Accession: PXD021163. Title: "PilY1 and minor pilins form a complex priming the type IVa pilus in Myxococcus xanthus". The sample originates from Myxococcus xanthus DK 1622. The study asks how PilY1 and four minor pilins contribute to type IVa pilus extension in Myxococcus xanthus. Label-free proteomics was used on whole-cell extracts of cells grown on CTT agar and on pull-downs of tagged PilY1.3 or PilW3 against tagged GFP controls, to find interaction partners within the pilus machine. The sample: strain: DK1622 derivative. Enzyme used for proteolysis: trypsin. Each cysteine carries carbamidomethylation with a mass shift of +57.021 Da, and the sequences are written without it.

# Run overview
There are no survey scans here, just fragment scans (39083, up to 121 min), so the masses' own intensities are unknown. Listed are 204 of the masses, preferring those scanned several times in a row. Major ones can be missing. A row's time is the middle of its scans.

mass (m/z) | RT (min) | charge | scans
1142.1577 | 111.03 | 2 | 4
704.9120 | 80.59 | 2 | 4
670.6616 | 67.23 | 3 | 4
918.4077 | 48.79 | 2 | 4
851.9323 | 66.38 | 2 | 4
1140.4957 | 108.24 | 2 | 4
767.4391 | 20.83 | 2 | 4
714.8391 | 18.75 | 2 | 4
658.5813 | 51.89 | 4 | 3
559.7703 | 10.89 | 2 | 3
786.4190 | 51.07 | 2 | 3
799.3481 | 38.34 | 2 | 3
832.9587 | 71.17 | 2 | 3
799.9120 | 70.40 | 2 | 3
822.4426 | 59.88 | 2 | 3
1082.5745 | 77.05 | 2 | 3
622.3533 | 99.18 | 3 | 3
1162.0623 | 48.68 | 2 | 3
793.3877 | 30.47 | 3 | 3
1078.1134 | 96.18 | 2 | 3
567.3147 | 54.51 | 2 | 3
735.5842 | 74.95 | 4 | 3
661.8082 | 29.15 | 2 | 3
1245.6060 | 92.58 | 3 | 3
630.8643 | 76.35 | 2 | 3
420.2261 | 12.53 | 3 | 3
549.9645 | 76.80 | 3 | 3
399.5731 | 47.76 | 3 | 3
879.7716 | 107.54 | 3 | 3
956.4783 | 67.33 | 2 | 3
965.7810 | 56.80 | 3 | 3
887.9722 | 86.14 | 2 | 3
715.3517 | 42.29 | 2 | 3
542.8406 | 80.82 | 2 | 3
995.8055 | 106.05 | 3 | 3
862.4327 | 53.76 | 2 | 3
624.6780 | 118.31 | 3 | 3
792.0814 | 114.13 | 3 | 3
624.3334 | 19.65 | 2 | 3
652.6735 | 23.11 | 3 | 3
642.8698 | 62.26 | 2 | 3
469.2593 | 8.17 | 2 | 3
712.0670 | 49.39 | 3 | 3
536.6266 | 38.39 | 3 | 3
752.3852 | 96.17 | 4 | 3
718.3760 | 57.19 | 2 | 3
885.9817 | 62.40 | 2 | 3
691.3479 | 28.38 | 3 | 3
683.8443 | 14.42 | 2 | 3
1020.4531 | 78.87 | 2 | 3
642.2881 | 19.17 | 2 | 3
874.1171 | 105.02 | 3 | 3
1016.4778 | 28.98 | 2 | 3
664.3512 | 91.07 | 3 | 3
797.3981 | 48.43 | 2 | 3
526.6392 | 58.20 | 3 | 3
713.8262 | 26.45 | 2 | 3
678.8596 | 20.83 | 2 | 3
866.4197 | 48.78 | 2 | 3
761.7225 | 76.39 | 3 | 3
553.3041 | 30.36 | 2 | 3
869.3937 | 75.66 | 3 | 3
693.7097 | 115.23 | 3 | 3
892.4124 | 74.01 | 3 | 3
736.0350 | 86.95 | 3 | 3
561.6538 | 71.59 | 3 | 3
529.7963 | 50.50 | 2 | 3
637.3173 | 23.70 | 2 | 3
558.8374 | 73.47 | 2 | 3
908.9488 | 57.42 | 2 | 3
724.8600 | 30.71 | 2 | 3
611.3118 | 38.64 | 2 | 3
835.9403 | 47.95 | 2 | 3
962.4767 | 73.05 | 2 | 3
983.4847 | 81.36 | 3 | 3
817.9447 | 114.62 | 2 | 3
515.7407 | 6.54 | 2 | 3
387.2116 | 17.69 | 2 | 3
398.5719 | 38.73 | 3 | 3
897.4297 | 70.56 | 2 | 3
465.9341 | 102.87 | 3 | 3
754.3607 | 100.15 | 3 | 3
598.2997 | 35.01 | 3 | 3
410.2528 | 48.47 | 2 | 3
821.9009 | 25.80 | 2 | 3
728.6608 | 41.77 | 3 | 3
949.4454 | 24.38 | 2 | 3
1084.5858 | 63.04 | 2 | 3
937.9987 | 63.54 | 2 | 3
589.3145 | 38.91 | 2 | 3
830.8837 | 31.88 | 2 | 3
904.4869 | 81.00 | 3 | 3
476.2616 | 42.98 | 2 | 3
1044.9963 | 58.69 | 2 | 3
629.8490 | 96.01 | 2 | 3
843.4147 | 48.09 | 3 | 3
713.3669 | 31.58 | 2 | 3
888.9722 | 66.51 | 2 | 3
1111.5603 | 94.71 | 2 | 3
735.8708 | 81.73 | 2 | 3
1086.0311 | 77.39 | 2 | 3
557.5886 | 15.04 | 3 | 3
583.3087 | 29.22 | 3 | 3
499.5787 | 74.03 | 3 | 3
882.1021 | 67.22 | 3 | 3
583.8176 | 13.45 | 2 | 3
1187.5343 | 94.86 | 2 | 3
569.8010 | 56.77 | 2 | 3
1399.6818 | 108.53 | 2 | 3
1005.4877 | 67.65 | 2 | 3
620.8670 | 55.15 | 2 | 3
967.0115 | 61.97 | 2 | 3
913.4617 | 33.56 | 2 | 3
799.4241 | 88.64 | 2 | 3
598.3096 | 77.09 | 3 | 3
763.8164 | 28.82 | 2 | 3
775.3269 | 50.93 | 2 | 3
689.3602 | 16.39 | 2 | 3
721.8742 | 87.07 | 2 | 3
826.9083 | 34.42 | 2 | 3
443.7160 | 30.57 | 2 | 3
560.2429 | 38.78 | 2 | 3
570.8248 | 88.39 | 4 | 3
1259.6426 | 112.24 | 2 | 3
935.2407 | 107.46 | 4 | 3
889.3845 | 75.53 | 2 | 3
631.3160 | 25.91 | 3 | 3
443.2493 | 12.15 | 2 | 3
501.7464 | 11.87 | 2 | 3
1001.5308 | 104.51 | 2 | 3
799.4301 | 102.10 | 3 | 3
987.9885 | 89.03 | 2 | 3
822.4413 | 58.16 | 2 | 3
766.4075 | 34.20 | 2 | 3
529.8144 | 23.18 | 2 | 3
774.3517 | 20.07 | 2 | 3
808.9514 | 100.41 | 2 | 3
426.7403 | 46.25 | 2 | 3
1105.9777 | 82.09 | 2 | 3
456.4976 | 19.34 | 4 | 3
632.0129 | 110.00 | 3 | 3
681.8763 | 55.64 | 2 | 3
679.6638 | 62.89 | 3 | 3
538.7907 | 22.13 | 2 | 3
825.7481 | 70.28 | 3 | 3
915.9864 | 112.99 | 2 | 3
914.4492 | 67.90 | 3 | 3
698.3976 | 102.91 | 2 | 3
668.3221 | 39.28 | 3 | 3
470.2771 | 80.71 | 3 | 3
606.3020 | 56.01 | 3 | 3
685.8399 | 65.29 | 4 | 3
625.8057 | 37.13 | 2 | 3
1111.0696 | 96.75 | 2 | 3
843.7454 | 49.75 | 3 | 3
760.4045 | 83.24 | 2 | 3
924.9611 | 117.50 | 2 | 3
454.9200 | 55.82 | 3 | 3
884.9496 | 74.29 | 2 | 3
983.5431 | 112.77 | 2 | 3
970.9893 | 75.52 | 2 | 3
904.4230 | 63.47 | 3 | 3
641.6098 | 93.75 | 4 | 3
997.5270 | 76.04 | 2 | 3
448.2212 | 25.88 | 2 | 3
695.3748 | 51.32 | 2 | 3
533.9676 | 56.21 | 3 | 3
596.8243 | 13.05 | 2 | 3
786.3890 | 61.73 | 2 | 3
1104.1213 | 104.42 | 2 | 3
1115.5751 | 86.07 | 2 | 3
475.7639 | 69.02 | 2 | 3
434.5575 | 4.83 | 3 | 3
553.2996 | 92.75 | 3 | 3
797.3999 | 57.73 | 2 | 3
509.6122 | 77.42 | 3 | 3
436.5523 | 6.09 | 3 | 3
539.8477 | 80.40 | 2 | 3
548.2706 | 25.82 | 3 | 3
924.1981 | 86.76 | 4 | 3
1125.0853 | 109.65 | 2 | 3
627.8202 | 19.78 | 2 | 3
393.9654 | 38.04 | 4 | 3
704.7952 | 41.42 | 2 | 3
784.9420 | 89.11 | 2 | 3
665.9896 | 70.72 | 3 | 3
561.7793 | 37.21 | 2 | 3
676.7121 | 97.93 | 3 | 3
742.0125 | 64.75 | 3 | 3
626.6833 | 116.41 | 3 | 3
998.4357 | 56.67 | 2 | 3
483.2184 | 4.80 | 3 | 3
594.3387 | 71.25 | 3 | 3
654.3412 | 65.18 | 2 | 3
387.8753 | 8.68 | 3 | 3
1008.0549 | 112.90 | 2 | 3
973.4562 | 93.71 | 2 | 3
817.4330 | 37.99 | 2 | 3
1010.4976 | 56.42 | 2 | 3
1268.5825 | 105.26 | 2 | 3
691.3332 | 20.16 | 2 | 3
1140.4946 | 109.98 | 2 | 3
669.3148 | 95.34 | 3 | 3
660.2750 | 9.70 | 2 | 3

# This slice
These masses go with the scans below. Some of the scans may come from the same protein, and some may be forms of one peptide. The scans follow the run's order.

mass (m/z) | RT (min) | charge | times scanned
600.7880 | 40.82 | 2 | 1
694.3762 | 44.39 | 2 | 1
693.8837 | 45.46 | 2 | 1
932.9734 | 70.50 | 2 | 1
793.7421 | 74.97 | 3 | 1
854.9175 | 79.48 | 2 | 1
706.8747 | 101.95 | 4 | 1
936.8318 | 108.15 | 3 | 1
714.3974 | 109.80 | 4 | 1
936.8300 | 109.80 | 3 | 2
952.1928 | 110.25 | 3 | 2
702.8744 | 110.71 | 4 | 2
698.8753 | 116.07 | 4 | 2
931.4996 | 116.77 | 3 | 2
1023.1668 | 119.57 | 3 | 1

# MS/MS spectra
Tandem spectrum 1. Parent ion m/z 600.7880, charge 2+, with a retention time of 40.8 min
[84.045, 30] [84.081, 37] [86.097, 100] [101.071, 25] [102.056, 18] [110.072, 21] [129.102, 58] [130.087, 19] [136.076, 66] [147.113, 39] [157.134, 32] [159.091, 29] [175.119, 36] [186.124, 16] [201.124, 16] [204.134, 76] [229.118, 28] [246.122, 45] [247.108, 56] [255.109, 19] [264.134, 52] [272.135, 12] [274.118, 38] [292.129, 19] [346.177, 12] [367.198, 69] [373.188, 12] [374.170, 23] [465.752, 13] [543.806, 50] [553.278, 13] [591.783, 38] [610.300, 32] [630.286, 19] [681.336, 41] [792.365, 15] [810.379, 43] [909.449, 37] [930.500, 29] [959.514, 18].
First choice: QYVEAGWYGK
How sure: 99%
Peak labels:
y2+	204.13
y3+	367.20
immonium Y	136.08
y1-H2O+	129.10
a2+	264.13
y7+	810.38
y6+	681.34
y1+	147.11
b2-H2O+	274.12
parent-H2O++	591.78
immonium K-NH3	84.08
y8+	909.45
y5+	610.30
immonium E-H2O	84.05
immonium W	159.09
internal VE	229.12
a1+	101.07
b3-NH3+	374.17
b2+	292.13
b6-H2O+	630.29
y1-NH3+	130.09
immonium E	102.06
y2-H2O+	186.12
internal VE-CO	201.12
y7-H2O+	792.37
y4+	553.28
b3-H2O+	373.19

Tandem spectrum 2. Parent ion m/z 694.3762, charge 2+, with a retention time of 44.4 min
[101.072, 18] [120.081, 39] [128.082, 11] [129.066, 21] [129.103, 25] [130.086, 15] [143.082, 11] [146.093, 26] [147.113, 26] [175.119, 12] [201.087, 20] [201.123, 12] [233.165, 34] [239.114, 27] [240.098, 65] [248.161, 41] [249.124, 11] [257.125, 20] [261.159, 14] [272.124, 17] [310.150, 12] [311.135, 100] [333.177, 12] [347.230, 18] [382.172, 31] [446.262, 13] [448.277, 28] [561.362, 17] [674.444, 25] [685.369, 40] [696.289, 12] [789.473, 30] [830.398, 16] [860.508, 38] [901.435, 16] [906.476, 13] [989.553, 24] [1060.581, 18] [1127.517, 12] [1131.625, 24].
First choice: QQAAEAN[Deamidated]LLTVTK
How sure: 99%
Peak labels:
b3-NH3+	311.14
b2-NH3+	240.10
y2+	248.16
parent-H2O++	685.37
y8+	860.51
b4-NH3+	382.17
y7+	789.47
y4+	448.28
b2-H2O+	239.11
y1+	147.11
y6+	674.44
y1-H2O+	129.10
y11+	1131.63
y9+	989.55
b2+	257.13
internal AE	201.09
y10+	1060.58
y3+	347.23
a1+	101.07
y5+	561.36
internal AAE	272.12
y1-NH3+	130.09
internal TV	201.12
b7-H2O+	696.29
b3-H2O+	310.15
internal AA	143.08

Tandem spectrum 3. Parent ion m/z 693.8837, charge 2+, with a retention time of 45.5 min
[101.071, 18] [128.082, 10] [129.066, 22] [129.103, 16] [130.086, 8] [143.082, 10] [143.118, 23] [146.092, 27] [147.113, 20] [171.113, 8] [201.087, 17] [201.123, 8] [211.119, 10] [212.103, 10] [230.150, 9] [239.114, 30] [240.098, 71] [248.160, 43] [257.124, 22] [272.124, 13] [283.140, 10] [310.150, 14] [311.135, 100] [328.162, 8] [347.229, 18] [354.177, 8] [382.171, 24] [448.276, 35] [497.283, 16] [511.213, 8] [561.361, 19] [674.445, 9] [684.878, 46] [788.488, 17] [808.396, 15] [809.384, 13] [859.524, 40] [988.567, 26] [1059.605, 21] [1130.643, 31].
Compared with scan 2, this peptide measures about 0.99 Da lighter. The peaks in common include scan 2's b2+, y1+, y2+, y3+, y4+, y5+ and y6+. Shifted by that mass: that scan's y7+ to 788.49, y8+ to 859.52, y9+ to 988.57, y10+ to 1059.61, y11+ to 1130.64.
First choice: QQAAEANLLTVTK
How sure: 99%
Peak labels:
b3-NH3+	311.14
b2-NH3+	240.10
parent-H2O++	684.88
y2+	248.16
y8+	859.52
y4+	448.28
y11+	1130.64
b2-H2O+	239.11
y9+	988.57
b4-NH3+	382.17
b2+	257.12
y10+	1059.61
y1+	147.11
y5+	561.36
a1+	101.07
y3+	347.23
internal AE	201.09
y7+	788.49
y1-H2O+	129.10
b8-H2O+	808.40
b3-H2O+	310.15
internal AAE	272.12
b8-NH3+	809.38
internal AA	143.08
y6+	674.45
y2-H2O+	230.15
b5-NH3+	511.21
internal TV	201.12
y1-NH3+	130.09
b3+	328.16

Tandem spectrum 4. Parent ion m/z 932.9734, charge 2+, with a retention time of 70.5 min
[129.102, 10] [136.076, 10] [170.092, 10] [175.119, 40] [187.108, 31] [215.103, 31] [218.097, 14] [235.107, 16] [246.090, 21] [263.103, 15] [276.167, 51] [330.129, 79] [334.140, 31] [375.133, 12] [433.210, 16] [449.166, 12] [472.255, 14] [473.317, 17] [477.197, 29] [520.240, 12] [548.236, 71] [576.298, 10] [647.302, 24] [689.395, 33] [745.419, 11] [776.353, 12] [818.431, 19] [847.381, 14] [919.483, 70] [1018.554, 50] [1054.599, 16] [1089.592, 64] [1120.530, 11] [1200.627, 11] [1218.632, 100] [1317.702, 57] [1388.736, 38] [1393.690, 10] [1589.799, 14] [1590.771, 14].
First choice: DVDFAVEAVTESEGLKR
How sure: 99%
Peak labels:
y11+	1218.63
b3+	330.13
b5+	548.24
y8+	919.48
y10+	1089.59
y12+	1317.70
y9+	1018.55
y1+	175.12
y13+	1388.74
y6+	689.40
b2+	215.10
a2+	187.11
internal DFA	334.14
b4+	477.20
b6+	647.30
y7+	818.43
y4+	473.32
internal VDFA	433.21
internal DF-CO	235.11
internal DF	263.10
b8+	847.38
b7+	776.35
a5+	520.24
y11-H2O+	1200.63

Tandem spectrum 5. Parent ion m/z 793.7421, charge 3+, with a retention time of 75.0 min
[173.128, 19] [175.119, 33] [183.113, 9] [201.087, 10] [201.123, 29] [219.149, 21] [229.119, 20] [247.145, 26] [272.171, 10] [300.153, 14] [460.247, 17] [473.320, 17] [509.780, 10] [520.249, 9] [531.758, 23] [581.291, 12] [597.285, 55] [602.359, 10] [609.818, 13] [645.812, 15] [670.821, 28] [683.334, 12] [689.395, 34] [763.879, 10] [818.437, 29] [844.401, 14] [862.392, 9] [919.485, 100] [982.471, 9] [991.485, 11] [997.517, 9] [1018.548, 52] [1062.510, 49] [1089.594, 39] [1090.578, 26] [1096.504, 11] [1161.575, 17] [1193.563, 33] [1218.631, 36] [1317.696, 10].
Compared with scan 4, the neutral mass is about 514.27 Da heavier. Recurring here: that scan's y4+, y6+, y7+, y8+, y9+, y10+, y11+ and y12+. Shifted by that mass: scan 4's b3+ to 844.40 (b8+ here), b4+ to 991.49 (b9+ here), b5+ to 1062.51 (b10+ here), b6+ to 1161.58 (b11+ here).
First choice: VTDAKDVDFAVEAVTESEGLKR
How sure: 99%
Peak labels:
y8+	919.49
y9+	1018.55
b10+	1062.51
y10+	1089.59
y11+	1218.63
y6+	689.40
y1+	175.12
y7+	818.44
b2+	201.12
b10++	531.76
internal VE	229.12
a2+	173.13
y4+	473.32
y8++	460.25
b11+	1161.58
b12++	645.81
internal AVE	300.15
b8+	844.40
y11++	609.82
b11++	581.29
b9+	991.49
internal EA	201.09
y9++	509.78
y5+	602.36
y12+	1317.70
b19++	982.47
b2-H2O+	183.11

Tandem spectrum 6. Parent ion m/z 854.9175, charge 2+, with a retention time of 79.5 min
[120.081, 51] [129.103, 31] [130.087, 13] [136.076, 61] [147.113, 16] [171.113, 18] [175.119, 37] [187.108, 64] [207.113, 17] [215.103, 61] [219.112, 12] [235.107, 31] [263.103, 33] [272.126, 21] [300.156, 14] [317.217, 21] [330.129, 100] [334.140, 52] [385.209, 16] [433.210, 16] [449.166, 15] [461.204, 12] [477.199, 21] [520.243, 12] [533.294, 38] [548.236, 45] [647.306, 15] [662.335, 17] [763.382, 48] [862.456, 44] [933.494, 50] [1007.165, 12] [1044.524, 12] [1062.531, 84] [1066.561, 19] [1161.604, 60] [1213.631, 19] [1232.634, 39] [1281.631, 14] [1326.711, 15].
Against scan 4, this peptide measures about 156.11 Da lighter. Recurring here: that scan's b2+, b3+, b4+, b5+ and b6+. Moved by the same mass: scan 4's y6+ to 533.29 (y5+ here), y7+ to 662.34 (y6+ here), y8+ to 763.38 (y7+ here), y9+ to 862.46 (y8+ here), y10+ to 933.49 (y9+ here).
First choice: DVDFAVEAVTESEGLK
How sure: 99%
Peak labels:
b3+	330.13
y10+	1062.53
a2+	187.11
b2+	215.10
y11+	1161.60
internal DFA	334.14
immonium F	120.08
y9+	933.49
y7+	763.38
b5+	548.24
y8+	862.46
y12+	1232.63
y5+	533.29
internal DF	263.10
y1-H2O+	129.10
internal DF-CO	235.11
b4+	477.20
y3+	317.22
internal AV	171.11
y6+	662.34
internal VDFA	433.21
y1+	147.11
b6+	647.31
internal AVE	300.16
y1-NH3+	130.09
internal FA	219.11
y10-H2O+	1044.52
a5+	520.24

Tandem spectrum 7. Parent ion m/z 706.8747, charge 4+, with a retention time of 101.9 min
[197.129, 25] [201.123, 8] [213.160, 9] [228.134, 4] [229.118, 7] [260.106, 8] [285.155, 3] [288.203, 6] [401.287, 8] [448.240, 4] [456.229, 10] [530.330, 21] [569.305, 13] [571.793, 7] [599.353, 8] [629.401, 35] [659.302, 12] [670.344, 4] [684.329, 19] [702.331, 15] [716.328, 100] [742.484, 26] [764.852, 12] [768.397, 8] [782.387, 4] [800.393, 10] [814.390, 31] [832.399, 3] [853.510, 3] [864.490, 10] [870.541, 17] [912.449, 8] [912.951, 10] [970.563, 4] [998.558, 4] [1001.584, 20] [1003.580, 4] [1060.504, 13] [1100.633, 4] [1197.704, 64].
First choice: RPESVIGM[Oxidation]HFM[Oxidation]NPVPVMQLVEIIR
How sure: 70%
Lower-ranked matches: RPESVIGM[Oxidation]HFM[Oxidation]NPVPVMQLVELIR (confidence 30%)
Mass alone cannot separate the I and L versions.
Peak labels, assuming the first:
b12++	716.33
y10+	1197.70
y5+	629.40
b14++	814.39
y6+	742.48
internal PV	197.13
y4+	530.33
y8+	1001.58
y7+	870.54
b5+	569.31
b11++	659.30
b13++	764.85
internal PVMQ	456.23
b16++ isotope	912.95
internal VI	213.16
internal VE-CO	201.12
internal MQ	260.11
b16++	912.45
y3+	401.29
y10++	599.35
internal VE	229.12
y2+	288.20
y7-NH3+	853.51
b5++	285.16

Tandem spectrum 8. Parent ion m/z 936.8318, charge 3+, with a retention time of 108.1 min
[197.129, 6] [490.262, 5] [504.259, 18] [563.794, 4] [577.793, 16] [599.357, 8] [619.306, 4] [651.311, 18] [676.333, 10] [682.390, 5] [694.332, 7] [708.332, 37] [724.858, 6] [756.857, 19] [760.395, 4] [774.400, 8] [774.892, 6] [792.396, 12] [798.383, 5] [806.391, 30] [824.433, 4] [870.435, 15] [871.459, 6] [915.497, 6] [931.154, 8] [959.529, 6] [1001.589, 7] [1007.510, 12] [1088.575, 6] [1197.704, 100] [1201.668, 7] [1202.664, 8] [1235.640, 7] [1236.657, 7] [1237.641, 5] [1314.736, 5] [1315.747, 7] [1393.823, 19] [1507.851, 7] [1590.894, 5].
First choice: RPESVIGMHFM[Oxidation]NPVPVMQLVEIIR
How sure: 65%
Lower-ranked matches: RPESVIGMHFM[Oxidation]NPVPVMQLVELIR (confidence 25%)
Mass alone cannot separate the I and L versions.
Peak labels, assuming the first:
y10+	1197.70
b12++	708.33
b14++	806.39
b13++	756.86
y12+	1393.82
b11++	651.31
b9++	504.26
b10++	577.79
b9+	1007.51
y10++	599.36
parent-NH3+++	931.15
y8+	1001.59
internal PV	197.13
parent-CH4SO+++	915.50
b6+	682.39

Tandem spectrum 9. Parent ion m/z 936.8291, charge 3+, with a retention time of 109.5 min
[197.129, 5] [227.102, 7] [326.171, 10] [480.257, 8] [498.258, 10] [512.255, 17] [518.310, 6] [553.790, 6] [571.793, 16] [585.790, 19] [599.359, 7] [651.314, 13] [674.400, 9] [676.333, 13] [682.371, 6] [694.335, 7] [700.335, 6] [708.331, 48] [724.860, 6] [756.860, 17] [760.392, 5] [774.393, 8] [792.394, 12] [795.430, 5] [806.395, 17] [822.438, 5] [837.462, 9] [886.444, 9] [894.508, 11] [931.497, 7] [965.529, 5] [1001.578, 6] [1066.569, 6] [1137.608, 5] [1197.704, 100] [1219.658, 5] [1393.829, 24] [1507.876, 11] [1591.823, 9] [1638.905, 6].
First choice: RPESVIGM[Oxidation]HFMNPVPVMQLVEIIR
How sure: 65%
Lower-ranked matches: RPESVIGM[Oxidation]HFMNPVPVMQLVELIR (confidence 25%)
Mass alone cannot separate the I and L versions.
Peak labels, assuming the first:
y10+	1197.70
b12++	708.33
y12+	1393.83
b10++	585.79
b9++	512.26
b14++	806.40
b13++	756.86
b11++	651.31
y13+	1507.88
b8+	886.44
y10++	599.36
internal PE	227.10
y8+	1001.58
y14+	1638.91
internal PV	197.13

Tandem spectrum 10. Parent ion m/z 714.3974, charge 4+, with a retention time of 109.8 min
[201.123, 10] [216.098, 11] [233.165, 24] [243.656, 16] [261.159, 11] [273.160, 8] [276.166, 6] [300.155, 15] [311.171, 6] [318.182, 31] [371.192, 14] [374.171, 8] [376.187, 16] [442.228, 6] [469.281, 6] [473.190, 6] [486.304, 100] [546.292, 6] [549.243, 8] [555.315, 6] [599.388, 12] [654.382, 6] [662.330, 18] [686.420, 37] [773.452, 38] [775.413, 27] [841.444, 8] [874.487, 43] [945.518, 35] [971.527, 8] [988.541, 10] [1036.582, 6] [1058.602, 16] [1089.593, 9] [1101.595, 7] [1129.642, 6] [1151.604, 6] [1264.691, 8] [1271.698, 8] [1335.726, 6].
First choice: GIFLDLDEIVRPGGVLATNTSSIPITR
How sure: 90%
Peak labels:
y4+	486.30
y7+	773.45
y6+	686.42
b3+	318.18
internal IF-CO	233.17
y4++	243.66
internal FLD	376.19
y5+	599.39
internal IF	261.16
internal TN	216.10
internal SI	201.12
y9+	988.54
y10+	1089.59
b11+	1271.70
y4-NH3+	469.28
internal PGGV	311.17
y2+	276.17
b5+	546.29
internal DLDE	473.19
Apparently also in the isolation window: GELALAVIIENMR (2+, m/z 714.90): b3+ 300.16, b4+ 371.19, y4+ 549.24, b6+ 555.32, b7+ 654.38, y5+ 662.33, y6+ 775.41, y7+ 874.49, y8+ 945.52, y9+ 1058.60, y10+ 1129.64

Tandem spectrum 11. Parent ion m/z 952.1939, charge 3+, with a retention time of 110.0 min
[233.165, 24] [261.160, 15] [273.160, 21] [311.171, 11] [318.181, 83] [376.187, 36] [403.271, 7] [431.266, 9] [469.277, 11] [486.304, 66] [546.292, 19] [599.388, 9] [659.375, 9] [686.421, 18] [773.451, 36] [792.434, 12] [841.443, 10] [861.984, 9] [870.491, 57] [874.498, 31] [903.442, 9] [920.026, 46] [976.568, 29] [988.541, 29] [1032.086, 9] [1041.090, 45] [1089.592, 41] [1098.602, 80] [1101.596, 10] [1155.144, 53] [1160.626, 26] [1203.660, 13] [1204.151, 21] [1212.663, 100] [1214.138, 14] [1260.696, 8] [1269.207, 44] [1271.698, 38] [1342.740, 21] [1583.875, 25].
Same neutral mass as scan 10, in a different charge state and at about the same time. The peaks in common include scan 10's b5+, b11+, y4+, y5+, y6+, y7+, y9+ and y10+.
First choice: GIFLDLDEIVRPGGVLATNTSSIPITR
How sure: 99%
Peak labels:
y23++	1212.66
b3+	318.18
y21++	1098.60
y4+	486.30
y17++	870.49
y22++	1155.14
y18++	920.03
y20++	1041.09
y24++	1269.21
y10+	1089.59
b11+	1271.70
internal FLD	376.19
y7+	773.45
y8+	874.50
y19++	976.57
y9+	988.54
y11+	1160.63
y16+	1583.88
internal IF-CO	233.17
y25++	1342.74
y23-NH3++	1204.15
b5+	546.29
y6+	686.42
internal IF	261.16
y23-H2O++	1203.66
y16++	792.43
y4-NH3+	469.28
internal PGGV	311.17
b8+	903.44
b4+	431.27
y17-NH3++	861.98
y20-H2O++	1032.09
b6+	659.38
y5+	599.39
y24-NH3++	1260.70
a4+	403.27

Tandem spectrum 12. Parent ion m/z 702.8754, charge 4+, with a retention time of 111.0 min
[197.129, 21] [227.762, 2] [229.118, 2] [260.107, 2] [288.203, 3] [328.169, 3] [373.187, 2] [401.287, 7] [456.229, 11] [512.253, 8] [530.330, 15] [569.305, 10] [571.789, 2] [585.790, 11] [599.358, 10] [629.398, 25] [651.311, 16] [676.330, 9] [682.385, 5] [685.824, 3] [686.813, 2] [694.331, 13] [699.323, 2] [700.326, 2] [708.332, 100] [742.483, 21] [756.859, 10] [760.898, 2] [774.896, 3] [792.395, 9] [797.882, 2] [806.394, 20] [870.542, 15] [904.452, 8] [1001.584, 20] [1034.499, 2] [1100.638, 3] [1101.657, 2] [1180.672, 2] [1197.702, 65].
First choice: RPESVIGM[Oxidation]HFMNPVPVMQLVEIIR
How sure: 70%
Lower-ranked matches: RPESVIGM[Oxidation]HFMNPVPVMQLVELIR (confidence 30%)
Mass alone cannot separate the I and L versions.
Peak labels, assuming the first:
b12++	708.33
y10+	1197.70
y5+	629.40
y6+	742.48
internal PV	197.13
b14++	806.39
y8+	1001.58
b11++	651.31
y4+	530.33
y7+	870.54
b10++	585.79
internal PVMQ	456.23
y10++	599.36
b5+	569.31
b13++	756.86
b16++	904.45
b9++	512.25
y3+	401.29
b6+	682.39
internal PVM	328.17
y2+	288.20
b14-NH3++	797.88
internal VE	229.12
internal MQ	260.11
y10-NH3+	1180.67
b12-H2O++	699.32

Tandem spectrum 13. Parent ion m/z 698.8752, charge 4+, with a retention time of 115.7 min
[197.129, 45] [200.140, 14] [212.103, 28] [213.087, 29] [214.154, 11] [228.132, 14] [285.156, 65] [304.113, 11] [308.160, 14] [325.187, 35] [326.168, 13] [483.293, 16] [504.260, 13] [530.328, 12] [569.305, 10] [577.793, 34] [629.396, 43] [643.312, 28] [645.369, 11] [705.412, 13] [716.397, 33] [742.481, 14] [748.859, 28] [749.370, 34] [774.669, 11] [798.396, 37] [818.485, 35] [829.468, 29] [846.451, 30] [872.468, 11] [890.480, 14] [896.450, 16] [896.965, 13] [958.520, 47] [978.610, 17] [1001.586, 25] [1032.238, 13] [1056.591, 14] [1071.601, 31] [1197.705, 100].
First choice: RPESVIGMHFMNPVPVMQLVEIIR
How sure: 65%
Lower-ranked matches: RPESVIGMHFMNPVPVMQLVELIR (confidence 25%)
Mass alone cannot separate the I and L versions.
Peak labels, assuming the first:
y10+	1197.71
b5++	285.16
internal PV	197.13
y5+	629.40
b14++	798.40
b10++	577.79
b11++	643.31
internal NP	212.10
b13++	748.86
y8+	1001.59
b16++	896.45
y6+	742.48
b9++	504.26
y4+	530.33
b5+	569.31

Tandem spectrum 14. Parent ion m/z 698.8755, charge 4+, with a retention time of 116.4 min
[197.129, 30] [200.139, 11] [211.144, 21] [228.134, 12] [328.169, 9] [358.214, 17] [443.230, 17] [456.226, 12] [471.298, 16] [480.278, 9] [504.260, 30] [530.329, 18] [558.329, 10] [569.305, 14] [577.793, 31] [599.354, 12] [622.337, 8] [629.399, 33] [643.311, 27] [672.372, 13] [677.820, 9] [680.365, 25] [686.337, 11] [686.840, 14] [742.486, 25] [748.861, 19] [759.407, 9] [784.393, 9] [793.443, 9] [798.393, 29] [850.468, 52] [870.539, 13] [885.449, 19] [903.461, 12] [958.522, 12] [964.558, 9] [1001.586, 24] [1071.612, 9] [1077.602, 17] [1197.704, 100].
First choice: RPESVIGMHFMNPVPVMQLVEIIR
How sure: 65%
Lower-ranked matches: RPESVIGMHFMNPVPVMQLVELIR (confidence 25%)
Mass alone cannot separate the I and L versions.
Peak labels, assuming the first:
y10+	1197.70
y5+	629.40
b10++	577.79
internal PV	197.13
b9++	504.26
b14++	798.39
b11++	643.31
y6+	742.49
y8+	1001.59
b13++	748.86
y4+	530.33
b5+	569.31
y7+	870.54
y10++	599.35
internal PVMQ	456.23
internal PVM	328.17

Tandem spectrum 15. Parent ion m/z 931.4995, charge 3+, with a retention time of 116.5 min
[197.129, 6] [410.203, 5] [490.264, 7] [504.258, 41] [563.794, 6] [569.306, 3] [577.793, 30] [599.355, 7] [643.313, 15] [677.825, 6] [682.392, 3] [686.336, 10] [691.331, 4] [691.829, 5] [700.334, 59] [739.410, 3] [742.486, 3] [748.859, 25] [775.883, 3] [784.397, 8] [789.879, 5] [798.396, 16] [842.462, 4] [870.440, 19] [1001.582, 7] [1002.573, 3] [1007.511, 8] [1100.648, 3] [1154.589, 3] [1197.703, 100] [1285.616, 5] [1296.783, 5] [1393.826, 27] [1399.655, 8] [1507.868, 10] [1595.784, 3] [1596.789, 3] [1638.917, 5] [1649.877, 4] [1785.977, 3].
First choice: RPESVIGMHFMNPVPVMQLVEIIR
How sure: 70%
Lower-ranked matches: RPESVIGMHFMNPVPVMQLVELIR (confidence 30%)
Mass alone cannot separate the I and L versions.
Peak labels, assuming the first:
y10+	1197.70
b12++	700.33
b9++	504.26
b10++	577.79
y12+	1393.83
b13++	748.86
b14++	798.40
b11++	643.31
y13+	1507.87
b9+	1007.51
b12+	1399.66
y10++	599.36
y8+	1001.58
internal PV	197.13
b12-H2O++ isotope	691.83
y11+	1296.78
b11+	1285.62
b14-NH3++	789.88
y14+	1638.92
b12-H2O++	691.33
b6+	682.39
b7+	739.41
b10+	1154.59
b14+ isotope	1596.79
b5+	569.31
y6+	742.49
b14+	1595.78
y15+	1785.98
y9+	1100.65

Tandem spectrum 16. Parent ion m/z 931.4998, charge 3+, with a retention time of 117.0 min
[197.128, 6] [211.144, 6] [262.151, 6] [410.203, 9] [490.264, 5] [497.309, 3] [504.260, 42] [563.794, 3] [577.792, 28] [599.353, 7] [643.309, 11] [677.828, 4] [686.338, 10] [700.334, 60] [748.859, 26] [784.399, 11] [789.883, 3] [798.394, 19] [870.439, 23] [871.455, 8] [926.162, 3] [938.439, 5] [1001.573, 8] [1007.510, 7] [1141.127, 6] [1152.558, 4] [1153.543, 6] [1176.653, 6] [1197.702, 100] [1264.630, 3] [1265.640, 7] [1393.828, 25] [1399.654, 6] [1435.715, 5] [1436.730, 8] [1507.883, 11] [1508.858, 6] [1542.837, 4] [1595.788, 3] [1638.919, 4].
First choice: RPESVIGMHFMNPVPVMQLVEIIR
How sure: 65%
Lower-ranked matches: RPESVIGMHFMNPVPVMQLVELIR (confidence 25%)
Mass alone cannot separate the I and L versions.
Peak labels, assuming the first:
y10+	1197.70
b12++	700.33
b9++	504.26
b10++	577.79
b13++	748.86
y12+	1393.83
b8+	870.44
b14++	798.39
b11++	643.31
y13+	1507.88
y8+	1001.57
b9+	1007.51
y10++	599.35
internal PV	197.13
b12+	1399.65
y14+	1638.92
b14+	1595.79
b14-NH3++	789.88

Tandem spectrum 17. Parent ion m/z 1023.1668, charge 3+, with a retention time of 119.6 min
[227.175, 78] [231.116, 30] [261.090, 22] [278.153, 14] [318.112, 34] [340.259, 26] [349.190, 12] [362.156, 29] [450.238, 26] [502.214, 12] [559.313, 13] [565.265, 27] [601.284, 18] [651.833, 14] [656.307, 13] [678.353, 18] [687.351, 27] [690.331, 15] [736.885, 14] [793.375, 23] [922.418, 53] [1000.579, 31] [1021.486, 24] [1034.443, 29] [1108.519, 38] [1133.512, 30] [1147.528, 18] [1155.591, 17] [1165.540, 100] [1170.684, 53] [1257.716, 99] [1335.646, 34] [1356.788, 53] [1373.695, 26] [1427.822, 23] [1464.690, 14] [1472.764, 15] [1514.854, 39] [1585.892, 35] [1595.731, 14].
First choice: ILIPMLNEACFAVMEGLGSVEDIDTAMK
How sure: 99%
Peak labels:
y11+	1165.54
b2+	227.18
y8+	922.42
y10+	1108.52
y13+	1335.65
internal MEG	318.11
internal VM	231.12
y5+	565.27
y4+	450.24
b12+	1373.70
b3+	340.26
y9+	1021.49
y7+	793.38
internal ME	261.09
y11-H2O+	1147.53
y6+	678.35
b10+	1155.59
b13+	1472.76
y15+	1595.73
y14+	1464.69
y2+	278.15
internal PMLNEA	656.31
y3+	349.19

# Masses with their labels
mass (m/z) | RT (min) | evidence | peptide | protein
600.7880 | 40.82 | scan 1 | QYVEAGWYGK | mmgB
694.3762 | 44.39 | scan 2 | QQAAEAN[Deamidated]LLTVTK | mmgB
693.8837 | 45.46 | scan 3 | QQAAEANLLTVTK | mmgB
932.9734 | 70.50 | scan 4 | DVDFAVEAVTESEGLKR | mmgB
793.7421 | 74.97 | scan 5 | VTDAKDVDFAVEAVTESEGLKR | mmgB
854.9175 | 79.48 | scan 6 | DVDFAVEAVTESEGLK | mmgB
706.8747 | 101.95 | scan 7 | RPESVIGM[Oxidation]HFM[Oxidation]NPVPVMQLVEIIR (I or L uncertain) | mmgB
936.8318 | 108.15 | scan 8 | RPESVIGMHFM[Oxidation]NPVPVMQLVEIIR (I or L uncertain) | mmgB
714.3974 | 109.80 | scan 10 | GIFLDLDEIVRPGGVLATNTSSIPITR | mmgB
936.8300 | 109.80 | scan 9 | RPESVIGM[Oxidation]HFMNPVPVMQLVEIIR (I or L uncertain) | mmgB
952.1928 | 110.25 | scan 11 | GIFLDLDEIVRPGGVLATNTSSIPITR | mmgB
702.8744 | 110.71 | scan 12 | RPESVIGM[Oxidation]HFMNPVPVMQLVEIIR (I or L uncertain) | mmgB
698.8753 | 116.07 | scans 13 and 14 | RPESVIGMHFMNPVPVMQLVEIIR (I or L uncertain) | mmgB
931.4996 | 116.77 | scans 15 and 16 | RPESVIGMHFMNPVPVMQLVEIIR (I or L uncertain) | mmgB
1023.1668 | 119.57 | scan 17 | ILIPMLNEACFAVMEGLGSVEDIDTAMK | mmgB

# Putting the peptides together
- Scans 1, 2, 3, 4, 5, 6, 7, 8, 9, 10, 11, 12, 13, 14, 15, 16 and 17: 8 peptides of 3-hydroxybutyryl-CoA dehydrogenase (mmgB, Q1D5U1). These scans cover residues 64-125, 132-155, 192-219 and 264-273 of its 282 residues.